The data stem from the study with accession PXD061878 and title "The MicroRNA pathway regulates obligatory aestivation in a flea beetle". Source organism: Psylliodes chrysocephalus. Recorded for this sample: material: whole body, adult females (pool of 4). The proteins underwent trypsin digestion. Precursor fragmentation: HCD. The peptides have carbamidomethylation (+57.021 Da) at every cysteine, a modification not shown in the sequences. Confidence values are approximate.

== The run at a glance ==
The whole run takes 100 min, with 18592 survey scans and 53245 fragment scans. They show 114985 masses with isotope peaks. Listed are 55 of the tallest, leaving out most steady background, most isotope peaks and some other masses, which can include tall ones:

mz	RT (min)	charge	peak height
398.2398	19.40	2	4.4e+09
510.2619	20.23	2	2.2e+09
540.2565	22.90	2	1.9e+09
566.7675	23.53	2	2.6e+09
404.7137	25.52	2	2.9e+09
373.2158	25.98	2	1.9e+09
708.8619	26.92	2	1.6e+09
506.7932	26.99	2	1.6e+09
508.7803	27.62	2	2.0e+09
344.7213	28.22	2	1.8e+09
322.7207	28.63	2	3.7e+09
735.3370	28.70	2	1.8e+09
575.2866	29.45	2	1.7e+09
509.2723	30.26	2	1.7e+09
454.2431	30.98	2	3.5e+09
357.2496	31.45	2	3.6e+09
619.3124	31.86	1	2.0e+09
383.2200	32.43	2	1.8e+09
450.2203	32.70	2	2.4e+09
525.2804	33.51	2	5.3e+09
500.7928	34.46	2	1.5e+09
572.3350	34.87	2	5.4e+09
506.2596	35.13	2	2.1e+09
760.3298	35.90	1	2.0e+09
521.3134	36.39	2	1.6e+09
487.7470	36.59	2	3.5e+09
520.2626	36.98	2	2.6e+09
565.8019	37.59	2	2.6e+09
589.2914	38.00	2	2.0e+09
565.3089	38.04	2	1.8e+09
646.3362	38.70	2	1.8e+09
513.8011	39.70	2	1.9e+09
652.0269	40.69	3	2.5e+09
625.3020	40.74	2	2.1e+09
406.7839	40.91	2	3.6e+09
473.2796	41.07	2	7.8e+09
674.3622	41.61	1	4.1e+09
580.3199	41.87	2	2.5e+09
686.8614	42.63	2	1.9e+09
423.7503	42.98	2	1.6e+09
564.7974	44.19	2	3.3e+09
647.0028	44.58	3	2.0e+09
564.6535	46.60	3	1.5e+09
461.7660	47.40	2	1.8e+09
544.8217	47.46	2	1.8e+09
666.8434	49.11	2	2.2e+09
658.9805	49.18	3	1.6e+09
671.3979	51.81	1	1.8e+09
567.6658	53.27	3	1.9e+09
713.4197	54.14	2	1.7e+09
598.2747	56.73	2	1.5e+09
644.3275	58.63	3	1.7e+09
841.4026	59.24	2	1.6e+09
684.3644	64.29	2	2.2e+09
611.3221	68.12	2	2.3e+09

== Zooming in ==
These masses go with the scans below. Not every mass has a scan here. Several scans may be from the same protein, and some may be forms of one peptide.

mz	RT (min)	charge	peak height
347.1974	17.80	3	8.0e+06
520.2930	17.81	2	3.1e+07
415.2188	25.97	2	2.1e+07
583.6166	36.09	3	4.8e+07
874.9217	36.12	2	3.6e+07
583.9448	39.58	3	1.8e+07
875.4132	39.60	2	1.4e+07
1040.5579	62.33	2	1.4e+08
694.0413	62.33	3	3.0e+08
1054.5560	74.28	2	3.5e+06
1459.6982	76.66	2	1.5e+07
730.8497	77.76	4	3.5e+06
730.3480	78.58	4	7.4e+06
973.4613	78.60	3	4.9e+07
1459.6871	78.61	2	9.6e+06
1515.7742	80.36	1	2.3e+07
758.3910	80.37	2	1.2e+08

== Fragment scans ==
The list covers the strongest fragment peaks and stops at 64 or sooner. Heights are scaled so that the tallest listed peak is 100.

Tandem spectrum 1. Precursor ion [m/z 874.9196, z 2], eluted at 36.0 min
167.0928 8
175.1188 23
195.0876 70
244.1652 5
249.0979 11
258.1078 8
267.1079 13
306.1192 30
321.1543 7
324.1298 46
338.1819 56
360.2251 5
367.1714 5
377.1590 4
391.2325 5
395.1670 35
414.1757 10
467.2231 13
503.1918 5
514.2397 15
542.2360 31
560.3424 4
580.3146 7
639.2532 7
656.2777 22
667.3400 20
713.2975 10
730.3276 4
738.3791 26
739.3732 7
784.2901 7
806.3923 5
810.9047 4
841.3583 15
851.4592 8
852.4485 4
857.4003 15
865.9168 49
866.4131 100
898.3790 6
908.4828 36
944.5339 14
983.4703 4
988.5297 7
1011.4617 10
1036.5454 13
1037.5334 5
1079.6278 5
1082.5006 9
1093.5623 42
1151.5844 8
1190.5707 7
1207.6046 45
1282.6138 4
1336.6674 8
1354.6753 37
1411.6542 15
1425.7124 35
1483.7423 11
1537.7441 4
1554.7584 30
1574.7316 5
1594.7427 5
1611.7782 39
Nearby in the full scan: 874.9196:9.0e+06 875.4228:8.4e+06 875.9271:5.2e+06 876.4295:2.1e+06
Peptide: HGEAFNGQGLASLEYR (confidence 99%)
Protein: Apolipophorin (PSYICH_LOCUS3168, A0A9P0CET2)
Peaks accounted for: 167.0928 -> a2; 175.1188 -> y1; 195.0876 -> b2; 258.1078 -> int(GEA); 306.1192 -> b3-H2O; 321.1543 -> y2-NH3; 324.1298 -> b3; 338.1819 -> y2; 367.1714 -> a4; 377.1590 -> b4-H2O; 395.1670 -> b4; 467.2231 -> y3; 514.2397 -> a5; 542.2360 -> b5; 639.2532 -> b6-NH3; 656.2777 -> b6; 667.3400 -> y5; 713.2975 -> b7; 738.3791 -> y6; 806.3923 -> y15 2+; 841.3583 -> b8; 851.4592 -> y7; 865.9168 -> parent-H2O 2+; 866.4131 -> parent-NH3 2+; 898.3790 -> b9; 908.4828 -> y8; 983.4703 -> a10; 1011.4617 -> b10; 1036.5454 -> y9; 1082.5006 -> b11; 1093.5623 -> y10; 1190.5707 -> y11-NH3; 1207.6046 -> y11; 1282.6138 -> b13; 1336.6674 -> y12-H2O; 1354.6753 -> y12; 1411.6542 -> b14; 1425.7124 -> y13; 1554.7584 -> y14; 1574.7316 -> b15; 1594.7427 -> y15-NH3; 1611.7782 -> y15

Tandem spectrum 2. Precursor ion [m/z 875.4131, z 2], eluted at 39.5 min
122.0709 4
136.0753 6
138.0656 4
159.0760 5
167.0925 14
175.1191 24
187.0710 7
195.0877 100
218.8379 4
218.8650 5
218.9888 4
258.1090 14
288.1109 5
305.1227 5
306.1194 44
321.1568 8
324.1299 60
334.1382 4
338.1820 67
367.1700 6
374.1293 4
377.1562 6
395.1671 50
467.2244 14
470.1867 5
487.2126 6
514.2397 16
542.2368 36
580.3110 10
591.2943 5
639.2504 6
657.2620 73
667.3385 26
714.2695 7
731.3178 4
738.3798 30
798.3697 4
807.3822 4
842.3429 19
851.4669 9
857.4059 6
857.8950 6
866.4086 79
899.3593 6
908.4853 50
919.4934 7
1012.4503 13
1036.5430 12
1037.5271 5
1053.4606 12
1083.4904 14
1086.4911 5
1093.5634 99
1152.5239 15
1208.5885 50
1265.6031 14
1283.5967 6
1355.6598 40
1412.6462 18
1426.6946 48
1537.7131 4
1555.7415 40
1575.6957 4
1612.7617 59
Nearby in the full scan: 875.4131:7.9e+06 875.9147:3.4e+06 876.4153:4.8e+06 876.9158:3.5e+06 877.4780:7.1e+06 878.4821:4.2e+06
Relative to scan 1, this peptide measures about 0.99 Da heavier. Shared peaks include that scan's y2, y3, y5, y6, y7, y8, y9 and y10. Shifted by that mass: scan 1's b6 to 657.2620, b8 to 842.3429, b9 to 899.3593, b10 to 1012.4503, b11 to 1083.4904.
Peptide: HGEAFN[+0.9840]GQGLASLEYR (confidence 99%)
Protein: Apolipophorin (PSYICH_LOCUS3168, A0A9P0CET2)
Peaks accounted for: 136.0753 -> imm. Y; 159.0760 -> int(AS); 167.0925 -> a2; 175.1191 -> y1; 187.0710 -> int(GE); 195.0877 -> b2; 258.1090 -> int(GEA); 306.1194 -> b3-H2O; 321.1568 -> y2-NH3; 324.1299 -> b3; 334.1382 -> int(AFN[+0.9840]); 338.1820 -> y2; 367.1700 -> a4; 377.1562 -> b4-H2O; 395.1671 -> b4; 467.2244 -> y3; 514.2397 -> a5; 542.2368 -> b5; 580.3110 -> y4; 639.2504 -> b6-H2O; 657.2620 -> b6; 667.3385 -> y5; 738.3798 -> y6; 798.3697 -> y15-NH3 2+; 842.3429 -> b8; 851.4669 -> y7; 866.4086 -> parent-H2O 2+; 899.3593 -> b9; 908.4853 -> y8; 1012.4503 -> b10; 1036.5430 -> y9; 1083.4904 -> b11; 1093.5634 -> y10; 1208.5885 -> y11; 1265.6031 -> b13-H2O; 1283.5967 -> b13; 1355.6598 -> y12; 1412.6462 -> b14; 1426.6946 -> y13; 1555.7415 -> y14; 1575.6957 -> b15; 1612.7617 -> y15

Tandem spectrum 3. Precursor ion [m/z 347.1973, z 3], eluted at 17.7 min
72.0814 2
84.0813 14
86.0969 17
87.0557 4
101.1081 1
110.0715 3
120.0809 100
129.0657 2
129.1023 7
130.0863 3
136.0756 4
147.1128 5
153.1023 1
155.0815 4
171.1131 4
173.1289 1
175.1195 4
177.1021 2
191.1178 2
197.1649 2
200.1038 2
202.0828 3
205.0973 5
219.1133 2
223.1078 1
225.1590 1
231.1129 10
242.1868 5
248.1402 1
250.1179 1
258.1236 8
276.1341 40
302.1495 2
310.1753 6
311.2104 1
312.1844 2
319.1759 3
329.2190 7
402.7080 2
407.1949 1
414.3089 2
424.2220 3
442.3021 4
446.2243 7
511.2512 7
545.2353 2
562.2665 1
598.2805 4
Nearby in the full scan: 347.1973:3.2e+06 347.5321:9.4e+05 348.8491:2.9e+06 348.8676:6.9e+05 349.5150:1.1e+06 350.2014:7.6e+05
Peptide: KLSLSSNYK (confidence 99%)
Protein: Apolipophorin (PSYICH_LOCUS3168, A0A9P0CET2)
Peaks accounted for: 84.0813 -> imm. K-NH3; 86.0969 -> imm. L/I; 87.0557 -> imm. N; 101.1081 -> a1; 129.1023 -> y1-H2O; 130.0863 -> y1-NH3; 136.0756 -> imm. Y; 147.1128 -> y1; 225.1590 -> b2-NH3; 242.1868 -> b2; 310.1753 -> y2; 311.2104 -> b3-H2O; 329.2190 -> b3; 407.1949 -> y3-NH3; 414.3089 -> a4; 424.2220 -> y3; 442.3021 -> b4; 511.2512 -> y4; 598.2805 -> y5

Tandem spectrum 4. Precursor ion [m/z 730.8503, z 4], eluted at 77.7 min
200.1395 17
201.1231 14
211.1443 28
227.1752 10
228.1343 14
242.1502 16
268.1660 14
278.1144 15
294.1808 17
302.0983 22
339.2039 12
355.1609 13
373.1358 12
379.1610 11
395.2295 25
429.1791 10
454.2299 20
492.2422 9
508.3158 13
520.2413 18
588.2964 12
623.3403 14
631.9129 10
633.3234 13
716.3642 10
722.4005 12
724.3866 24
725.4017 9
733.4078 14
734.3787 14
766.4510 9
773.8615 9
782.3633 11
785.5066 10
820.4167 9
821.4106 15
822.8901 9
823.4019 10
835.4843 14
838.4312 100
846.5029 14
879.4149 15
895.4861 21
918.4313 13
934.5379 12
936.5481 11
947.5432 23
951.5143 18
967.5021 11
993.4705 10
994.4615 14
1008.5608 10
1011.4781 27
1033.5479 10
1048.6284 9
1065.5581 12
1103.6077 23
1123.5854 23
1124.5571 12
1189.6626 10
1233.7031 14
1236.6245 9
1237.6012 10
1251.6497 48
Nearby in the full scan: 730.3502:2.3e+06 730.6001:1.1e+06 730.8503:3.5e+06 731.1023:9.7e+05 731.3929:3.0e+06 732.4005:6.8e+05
Peptide: AGLYDITYNIAADDAN[+0.9840]GNNINTDLTFK isolated at M+2 (confidence 80%); alternatively AGLYDITYNIAADDANGN[+0.9840]NINTDLTFK isolated at M+2 (confidence 10%)
Protein: Apolipophorin (PSYICH_LOCUS3168, A0A9P0CET2)
Fragments explained for the first candidate: 242.1502 -> b3; 294.1808 -> y2; 302.0983 -> int(ADD); 373.1358 -> int(AADD); 379.1610 -> int(TYN); 395.2295 -> y3; 492.2422 -> a5; 508.3158 -> y4; 520.2413 -> b5; 623.3403 -> y5; 633.3234 -> b6; 716.3642 -> b7-H2O; 724.3866 -> y6; 734.3787 -> b7; 820.4167 -> y7-H2O; 821.4106 -> y7-NH3; 838.4312 -> y7; 951.5143 -> y8; 993.4705 -> b9-H2O; 994.4615 -> b9-NH3; 1011.4781 -> b9; 1065.5581 -> y9; 1124.5571 -> b10; 1236.6245 -> y11

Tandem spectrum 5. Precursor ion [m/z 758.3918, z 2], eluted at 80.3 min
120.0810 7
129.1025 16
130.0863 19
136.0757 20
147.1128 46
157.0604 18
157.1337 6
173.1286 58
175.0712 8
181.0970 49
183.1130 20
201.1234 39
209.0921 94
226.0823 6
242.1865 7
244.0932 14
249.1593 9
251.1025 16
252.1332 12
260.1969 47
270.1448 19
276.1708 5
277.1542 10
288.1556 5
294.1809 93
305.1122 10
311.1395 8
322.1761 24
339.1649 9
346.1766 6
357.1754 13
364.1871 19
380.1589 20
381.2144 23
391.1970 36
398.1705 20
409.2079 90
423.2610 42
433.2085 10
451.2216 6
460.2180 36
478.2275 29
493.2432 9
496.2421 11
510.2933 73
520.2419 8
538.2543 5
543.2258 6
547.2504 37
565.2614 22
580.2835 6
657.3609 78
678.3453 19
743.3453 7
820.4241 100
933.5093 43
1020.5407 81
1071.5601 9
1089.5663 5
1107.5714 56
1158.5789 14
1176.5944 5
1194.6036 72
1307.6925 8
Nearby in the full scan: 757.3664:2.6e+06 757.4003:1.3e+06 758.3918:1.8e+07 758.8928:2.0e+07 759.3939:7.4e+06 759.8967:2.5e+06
Peptide: [-17.0265]-QPISSSLYFSYLK (confidence 99%)
Protein: Apolipophorin (PSYICH_LOCUS3168, A0A9P0CET2)
Peaks accounted for: 120.0810 -> imm. F; 129.1025 -> y1-H2O; 130.0863 -> y1-NH3; 136.0757 -> imm. Y; 147.1128 -> y1; 157.0604 -> int(SS-H2O); 173.1286 -> int(IS-CO); 175.0712 -> int(SS); 181.0970 -> a2; 183.1130 -> int(IS-H2O); 201.1234 -> int(IS); 209.0921 -> b2; 242.1865 -> y2-H2O; 249.1593 -> int(LY-CO); 251.1025 -> int(SY); 260.1969 -> y2; 270.1448 -> int(ISS-H2O); 277.1542 -> int(LY); 288.1556 -> int(ISS); 294.1809 -> a3; 311.1395 -> int(YF); 322.1761 -> b3; 346.1766 -> int(SLY-H2O); 364.1871 -> int(SLY); 380.1589 -> int(YFS-H2O); 381.2144 -> a4; 391.1970 -> b4-H2O; 398.1705 -> int(YFS); 409.2079 -> b4; 423.2610 -> y3; 451.2216 -> int(SSLY); 478.2275 -> b5-H2O; 496.2421 -> b5; 510.2933 -> y4; 565.2614 -> b6-H2O; 657.3609 -> y5; 678.3453 -> b7-H2O; 820.4241 -> y6; 933.5093 -> y7; 1020.5407 -> y8; 1089.5663 -> y9-H2O; 1107.5714 -> y9; 1176.5944 -> y10-H2O; 1194.6036 -> y10; 1307.6925 -> y11

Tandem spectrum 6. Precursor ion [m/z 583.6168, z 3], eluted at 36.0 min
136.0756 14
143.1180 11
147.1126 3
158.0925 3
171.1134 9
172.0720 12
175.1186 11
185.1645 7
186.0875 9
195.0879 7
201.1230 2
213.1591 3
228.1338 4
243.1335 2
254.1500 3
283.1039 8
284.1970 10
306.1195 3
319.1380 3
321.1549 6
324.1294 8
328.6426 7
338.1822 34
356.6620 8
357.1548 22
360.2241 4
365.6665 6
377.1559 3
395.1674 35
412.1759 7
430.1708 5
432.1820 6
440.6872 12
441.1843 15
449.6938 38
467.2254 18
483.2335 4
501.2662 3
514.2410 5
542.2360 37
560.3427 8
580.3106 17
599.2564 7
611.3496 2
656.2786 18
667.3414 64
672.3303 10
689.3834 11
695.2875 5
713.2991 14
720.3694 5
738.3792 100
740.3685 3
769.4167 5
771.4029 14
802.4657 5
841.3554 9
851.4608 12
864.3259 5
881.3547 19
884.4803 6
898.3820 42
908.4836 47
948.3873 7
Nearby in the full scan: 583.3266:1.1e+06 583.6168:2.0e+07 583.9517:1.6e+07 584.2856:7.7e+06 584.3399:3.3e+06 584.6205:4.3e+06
Same neutral mass as scan 1, at another charge and at about the same time. Recurring here: that scan's b9, y1, y2, y3, y5, y6, y7 and y8.
Peptide: HGEAFNGQGLASLEYR (confidence 99%)
Protein: Apolipophorin (PSYICH_LOCUS3168, A0A9P0CET2)
Peaks accounted for: 136.0756 -> imm. Y; 158.0925 -> y1-NH3; 172.0720 -> int(NG); 175.1186 -> y1; 186.0875 -> int(GQ); 195.0879 -> b2; 201.1230 -> int(SL); 243.1335 -> int(LE); 306.1195 -> b3-H2O; 319.1380 -> int(FNG); 321.1549 -> y2-NH3; 324.1294 -> b3; 328.6426 -> b6 2+; 338.1822 -> y2; 357.1548 -> b7 2+; 377.1559 -> b4-H2O; 395.1674 -> b4; 412.1759 -> b8-H2O 2+; 440.6872 -> b9-H2O 2+; 441.1843 -> b9-NH3 2+; 449.6938 -> b9 2+; 467.2254 -> y3; 514.2410 -> a5; 542.2360 -> b5; 580.3106 -> y4; 656.2786 -> b6; 667.3414 -> y5; 695.2875 -> b7-H2O; 713.2991 -> b7; 720.3694 -> y6-H2O; 738.3792 -> y6; 841.3554 -> b8; 851.4608 -> y7; 881.3547 -> b9-NH3; 898.3820 -> b9; 908.4836 -> y8
Apparently also in the isolation window: GILLVGNPEQK/2 at m/z 584.34, with 147.1126 -> y1; 171.1134 -> b2; 284.1970 -> b3; 501.2662 -> y4; 672.3303 -> y6; 771.4029 -> y7; 884.4803 -> y8

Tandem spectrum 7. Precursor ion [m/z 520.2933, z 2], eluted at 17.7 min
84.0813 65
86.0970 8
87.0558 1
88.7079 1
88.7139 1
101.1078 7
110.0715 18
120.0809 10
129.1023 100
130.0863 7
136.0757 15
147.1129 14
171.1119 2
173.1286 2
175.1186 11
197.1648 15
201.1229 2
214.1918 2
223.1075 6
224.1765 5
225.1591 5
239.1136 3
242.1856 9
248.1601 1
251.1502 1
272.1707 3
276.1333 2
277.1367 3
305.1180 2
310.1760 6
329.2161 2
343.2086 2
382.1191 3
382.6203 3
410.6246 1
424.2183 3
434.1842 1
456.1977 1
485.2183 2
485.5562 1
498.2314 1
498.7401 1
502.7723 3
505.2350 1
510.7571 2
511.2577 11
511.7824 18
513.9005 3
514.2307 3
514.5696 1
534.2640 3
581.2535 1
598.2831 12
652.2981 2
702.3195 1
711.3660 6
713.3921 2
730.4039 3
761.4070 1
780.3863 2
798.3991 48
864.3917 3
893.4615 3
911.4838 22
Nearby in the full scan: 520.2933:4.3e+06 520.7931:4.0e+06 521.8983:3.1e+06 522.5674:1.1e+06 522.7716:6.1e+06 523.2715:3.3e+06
Same neutral mass as scan 3, in a different charge state and at about the same time. Recurring here: that scan's b2, b3, y1, y2, y3 and y5.
Peptide: KLSLSSNYK (confidence 99%)
Protein: Apolipophorin (PSYICH_LOCUS3168, A0A9P0CET2)
Peaks accounted for: 84.0813 -> imm. K-NH3; 86.0970 -> imm. L/I; 87.0558 -> imm. N; 101.1078 -> a1; 129.1023 -> y1-H2O; 130.0863 -> y1-NH3; 136.0757 -> imm. Y; 147.1129 -> y1; 173.1286 -> int(LS-CO); 201.1229 -> int(LS); 214.1918 -> a2; 224.1765 -> b2-H2O; 225.1591 -> b2-NH3; 242.1856 -> b2; 310.1760 -> y2; 329.2161 -> b3; 424.2183 -> y3; 511.7824 -> parent-NH3 2+; 581.2535 -> y5-NH3; 598.2831 -> y5; 711.3660 -> y6; 730.4039 -> b7; 780.3863 -> y7-H2O; 798.3991 -> y7; 911.4838 -> y8

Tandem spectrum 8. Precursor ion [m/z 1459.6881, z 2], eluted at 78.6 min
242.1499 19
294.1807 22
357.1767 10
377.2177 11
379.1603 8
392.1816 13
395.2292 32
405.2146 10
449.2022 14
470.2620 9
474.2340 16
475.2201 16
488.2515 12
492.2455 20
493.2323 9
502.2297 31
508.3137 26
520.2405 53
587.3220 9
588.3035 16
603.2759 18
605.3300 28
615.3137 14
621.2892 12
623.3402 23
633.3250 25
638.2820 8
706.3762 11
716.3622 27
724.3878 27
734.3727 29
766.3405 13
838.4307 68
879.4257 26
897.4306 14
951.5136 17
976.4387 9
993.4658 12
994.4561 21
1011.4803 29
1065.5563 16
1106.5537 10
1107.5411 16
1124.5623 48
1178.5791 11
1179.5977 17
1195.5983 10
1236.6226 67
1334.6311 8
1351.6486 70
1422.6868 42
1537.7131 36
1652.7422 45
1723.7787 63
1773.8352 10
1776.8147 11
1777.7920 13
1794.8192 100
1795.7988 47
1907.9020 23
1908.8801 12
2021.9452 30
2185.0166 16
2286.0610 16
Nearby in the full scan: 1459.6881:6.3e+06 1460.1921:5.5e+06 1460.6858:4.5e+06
Peptide: AGLYDITYNIAADDAN[+0.9840]GNNINTDLTFK (confidence 99%)
Protein: Apolipophorin (PSYICH_LOCUS3168, A0A9P0CET2)
Peaks accounted for: 242.1499 -> b3; 294.1807 -> y2; 377.2177 -> y3-H2O; 379.1603 -> int(TYN); 392.1816 -> int(LYD); 395.2292 -> y3; 405.2146 -> b4; 449.2022 -> int(GLYD); 492.2455 -> a5; 493.2323 -> int(YDIT); 502.2297 -> b5-H2O; 508.3137 -> y4; 520.2405 -> b5; 605.3300 -> y5-H2O; 615.3137 -> b6-H2O; 623.3402 -> y5; 633.3250 -> b6; 706.3762 -> y6-H2O; 716.3622 -> b7-H2O; 724.3878 -> y6; 734.3727 -> b7; 838.4307 -> y7; 879.4257 -> b8-H2O; 897.4306 -> b8; 951.5136 -> y8; 993.4658 -> b9-H2O; 994.4561 -> b9-NH3; 1011.4803 -> b9; 1065.5563 -> y9; 1106.5537 -> b10-H2O; 1107.5411 -> b10-NH3; 1124.5623 -> b10; 1178.5791 -> b11-NH3; 1179.5977 -> y10; 1195.5983 -> b11; 1236.6226 -> y11; 1334.6311 -> y12-NH3; 1351.6486 -> y12; 1422.6868 -> y13; 1537.7131 -> y14; 1652.7422 -> y15; 1723.7787 -> y16; 1776.8147 -> y17-H2O; 1777.7920 -> y17-NH3; 1794.8192 -> y17; 1907.9020 -> y18; 2021.9452 -> y19; 2185.0166 -> y20; 2286.0610 -> y21

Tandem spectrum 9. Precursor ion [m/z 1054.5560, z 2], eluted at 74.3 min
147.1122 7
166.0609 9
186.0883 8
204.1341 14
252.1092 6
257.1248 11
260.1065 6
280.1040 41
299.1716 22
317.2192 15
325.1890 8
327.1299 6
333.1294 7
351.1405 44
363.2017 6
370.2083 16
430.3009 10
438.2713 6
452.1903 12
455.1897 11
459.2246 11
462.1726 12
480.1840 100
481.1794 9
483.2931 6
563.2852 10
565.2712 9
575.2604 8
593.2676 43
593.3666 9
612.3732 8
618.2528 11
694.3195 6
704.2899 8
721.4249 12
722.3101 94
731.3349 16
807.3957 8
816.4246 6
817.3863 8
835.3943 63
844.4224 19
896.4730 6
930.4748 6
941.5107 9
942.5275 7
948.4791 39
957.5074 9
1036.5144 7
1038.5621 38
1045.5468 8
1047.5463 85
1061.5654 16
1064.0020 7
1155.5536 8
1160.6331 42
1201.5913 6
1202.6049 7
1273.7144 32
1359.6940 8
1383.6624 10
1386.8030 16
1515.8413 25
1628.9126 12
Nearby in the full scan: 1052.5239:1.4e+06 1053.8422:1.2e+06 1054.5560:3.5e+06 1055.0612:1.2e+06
Peptide: [+27.9949]-HNAEIEIILPNDQYLLGK (confidence 90%)
Protein: Apolipophorin (PSYICH_LOCUS3168, A0A9P0CET2)
Peaks accounted for: 147.1122 -> y1; 166.0609 -> b1; 186.0883 -> int(NA); 204.1341 -> y2; 252.1092 -> a2; 280.1040 -> b2; 317.2192 -> y3; 325.1890 -> int(LPN); 327.1299 -> int(PND); 333.1294 -> b3-H2O; 351.1405 -> b3; 430.3009 -> y4; 438.2713 -> int(ILPN); 452.1903 -> a4; 455.1897 -> int(PNDQ); 462.1726 -> b4-H2O; 480.1840 -> b4; 565.2712 -> a5; 575.2604 -> b5-H2O; 593.2676 -> b5; 593.3666 -> y5; 618.2528 -> int(PNDQY); 694.3195 -> a6; 721.4249 -> y6; 722.3101 -> b6; 731.3349 -> int(PNDQYL); 807.3957 -> a7; 817.3863 -> b7-H2O; 835.3943 -> b7; 930.4748 -> b8-H2O; 948.4791 -> b8; 1045.5468 -> parent-H2O 2+; 1047.5463 -> y9; 1061.5654 -> b9; 1160.6331 -> y10; 1273.7144 -> y11; 1386.8030 -> y12; 1515.8413 -> y13; 1628.9126 -> y14

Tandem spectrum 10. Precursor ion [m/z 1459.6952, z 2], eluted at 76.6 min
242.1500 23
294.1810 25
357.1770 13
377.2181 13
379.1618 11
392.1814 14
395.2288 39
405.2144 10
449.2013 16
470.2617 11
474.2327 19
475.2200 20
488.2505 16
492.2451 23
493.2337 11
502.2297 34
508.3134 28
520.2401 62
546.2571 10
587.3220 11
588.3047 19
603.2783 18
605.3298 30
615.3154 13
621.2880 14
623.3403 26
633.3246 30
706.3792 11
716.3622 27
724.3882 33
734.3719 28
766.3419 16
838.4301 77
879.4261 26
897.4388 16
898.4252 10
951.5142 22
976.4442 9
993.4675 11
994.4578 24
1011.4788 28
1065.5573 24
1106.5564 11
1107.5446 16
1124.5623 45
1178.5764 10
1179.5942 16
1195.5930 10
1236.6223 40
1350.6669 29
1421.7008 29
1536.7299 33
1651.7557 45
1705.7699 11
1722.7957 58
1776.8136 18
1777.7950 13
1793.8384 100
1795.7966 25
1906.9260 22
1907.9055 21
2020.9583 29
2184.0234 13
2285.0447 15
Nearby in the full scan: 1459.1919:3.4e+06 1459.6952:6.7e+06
Peptide: AGLYDITYNIAADDANGNNINTDLTFK isolated at M+1 (confidence 99%)
Protein: Apolipophorin (PSYICH_LOCUS3168, A0A9P0CET2)
Peaks accounted for: 242.1500 -> b3; 294.1810 -> y2; 377.2181 -> y3-H2O; 379.1618 -> int(TYN); 392.1814 -> int(LYD); 395.2288 -> y3; 405.2144 -> b4; 449.2013 -> int(GLYD); 492.2451 -> a5; 502.2297 -> b5-H2O; 508.3134 -> y4; 520.2401 -> b5; 605.3298 -> y5-H2O; 615.3154 -> b6-H2O; 623.3403 -> y5; 633.3246 -> b6; 706.3792 -> y6-H2O; 716.3622 -> b7-H2O; 724.3882 -> y6; 734.3719 -> b7; 838.4301 -> y7; 879.4261 -> b8-H2O; 897.4388 -> b8; 951.5142 -> y8; 993.4675 -> b9-H2O; 994.4578 -> b9-NH3; 1011.4788 -> b9; 1065.5573 -> y9; 1106.5564 -> b10-H2O; 1107.5446 -> b10-NH3; 1124.5623 -> b10; 1178.5764 -> b11-NH3; 1179.5942 -> y10; 1195.5930 -> b11; 1236.6223 -> y11; 1350.6669 -> y12; 1421.7008 -> y13; 1536.7299 -> y14; 1651.7557 -> y15; 1705.7699 -> y16-NH3; 1722.7957 -> y16; 1776.8136 -> y17-NH3; 1793.8384 -> y17; 1906.9260 -> y18; 2020.9583 -> y19; 2184.0234 -> y20

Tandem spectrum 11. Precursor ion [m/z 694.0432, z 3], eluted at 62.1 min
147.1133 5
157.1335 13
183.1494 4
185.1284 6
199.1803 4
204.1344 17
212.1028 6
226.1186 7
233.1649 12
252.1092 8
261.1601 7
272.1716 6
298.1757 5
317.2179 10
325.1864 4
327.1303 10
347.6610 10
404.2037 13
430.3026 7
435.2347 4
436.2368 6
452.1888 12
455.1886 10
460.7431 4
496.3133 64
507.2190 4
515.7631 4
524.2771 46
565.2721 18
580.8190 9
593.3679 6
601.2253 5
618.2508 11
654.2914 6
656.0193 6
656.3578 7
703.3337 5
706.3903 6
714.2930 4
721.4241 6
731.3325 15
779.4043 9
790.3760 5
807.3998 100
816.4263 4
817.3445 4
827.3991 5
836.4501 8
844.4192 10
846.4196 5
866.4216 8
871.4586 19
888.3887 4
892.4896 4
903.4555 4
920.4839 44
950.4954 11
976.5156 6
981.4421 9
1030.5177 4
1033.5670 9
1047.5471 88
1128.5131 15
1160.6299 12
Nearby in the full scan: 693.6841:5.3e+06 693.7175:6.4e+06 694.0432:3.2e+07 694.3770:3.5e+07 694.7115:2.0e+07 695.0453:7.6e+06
Compared with scan 9, the neutral mass is about 27.99 Da lighter. Recurring here: scan 9's y1, y2, y3, y4, y5, y6, y9 and y10. Shifted by that mass: that scan's b2 to 252.1092, b4 to 452.1888, b5 to 565.2721, b7 to 807.3998, b8 to 920.4839.
Peptide: HNAEIEIILPNDQYLLGK (confidence 99%)
Protein: Apolipophorin (PSYICH_LOCUS3168, A0A9P0CET2)
Peaks accounted for: 147.1133 -> y1; 204.1344 -> y2; 212.1028 -> int(PN); 252.1092 -> b2; 317.2179 -> y3; 325.1864 -> int(LPN); 327.1303 -> int(PND); 347.6610 -> b6 2+; 404.2037 -> b7 2+; 430.3026 -> y4; 452.1888 -> b4; 455.1886 -> int(PNDQ); 460.7431 -> b8 2+; 515.7631 -> y9-NH3 2+; 524.2771 -> y9 2+; 565.2721 -> b5; 580.8190 -> y10 2+; 593.3679 -> y5; 618.2508 -> int(PNDQY); 721.4241 -> y6; 731.3325 -> int(PNDQYL); 779.4043 -> a7; 790.3760 -> b7-NH3; 807.3998 -> b7; 836.4501 -> y7; 892.4896 -> a8; 903.4555 -> b8-NH3; 920.4839 -> b8; 950.4954 -> y8; 1030.5177 -> y9-NH3; 1033.5670 -> b9; 1047.5471 -> y9; 1160.6299 -> y10

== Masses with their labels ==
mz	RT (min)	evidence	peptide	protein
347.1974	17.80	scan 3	KLSLSSNYK	Apolipophorin (A0A9P0CET2)
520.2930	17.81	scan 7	KLSLSSNYK	Apolipophorin (A0A9P0CET2)
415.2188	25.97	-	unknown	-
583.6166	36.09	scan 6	HGEAFNGQGLASLEYR	Apolipophorin (A0A9P0CET2)
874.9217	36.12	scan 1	HGEAFNGQGLASLEYR	Apolipophorin (A0A9P0CET2)
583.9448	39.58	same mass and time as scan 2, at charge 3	HGEAFN[+0.9840]GQGLASLEYR	Apolipophorin (A0A9P0CET2)
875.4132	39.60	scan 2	HGEAFN[+0.9840]GQGLASLEYR	Apolipophorin (A0A9P0CET2)
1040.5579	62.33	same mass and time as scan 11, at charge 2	HNAEIEIILPNDQYLLGK	Apolipophorin (A0A9P0CET2)
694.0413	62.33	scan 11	HNAEIEIILPNDQYLLGK	Apolipophorin (A0A9P0CET2)
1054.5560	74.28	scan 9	[+27.9949]-HNAEIEIILPNDQYLLGK	Apolipophorin (A0A9P0CET2)
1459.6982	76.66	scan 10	AGLYDITYNIAADDANGNNINTDLTFK isolated at M+1	Apolipophorin (A0A9P0CET2)
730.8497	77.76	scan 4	AGLYDITYNIAADDAN[+0.9840]GNNINTDLTFK isolated at M+2 (uncertain)	Apolipophorin (A0A9P0CET2)
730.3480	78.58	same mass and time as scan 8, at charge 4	AGLYDITYNIAADDAN[+0.9840]GNNINTDLTFK	Apolipophorin (A0A9P0CET2)
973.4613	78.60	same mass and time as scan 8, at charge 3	AGLYDITYNIAADDAN[+0.9840]GNNINTDLTFK	Apolipophorin (A0A9P0CET2)
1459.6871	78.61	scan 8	AGLYDITYNIAADDAN[+0.9840]GNNINTDLTFK	Apolipophorin (A0A9P0CET2)
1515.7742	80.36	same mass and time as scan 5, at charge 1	[-17.0265]-QPISSSLYFSYLK	Apolipophorin (A0A9P0CET2)
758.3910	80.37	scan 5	[-17.0265]-QPISSSLYFSYLK	Apolipophorin (A0A9P0CET2)

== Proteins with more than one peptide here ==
- Scans 1, 2, 3, 4, 5, 6, 7, 8, 9, 10 and 11: 5 peptides of Apolipophorin (PSYICH_LOCUS3168, A0A9P0CET2). These scans cover residues 1529-1546, 1554-1569, 1578-1586, 1592-1618 and 1641-1653 of its 3356 residues.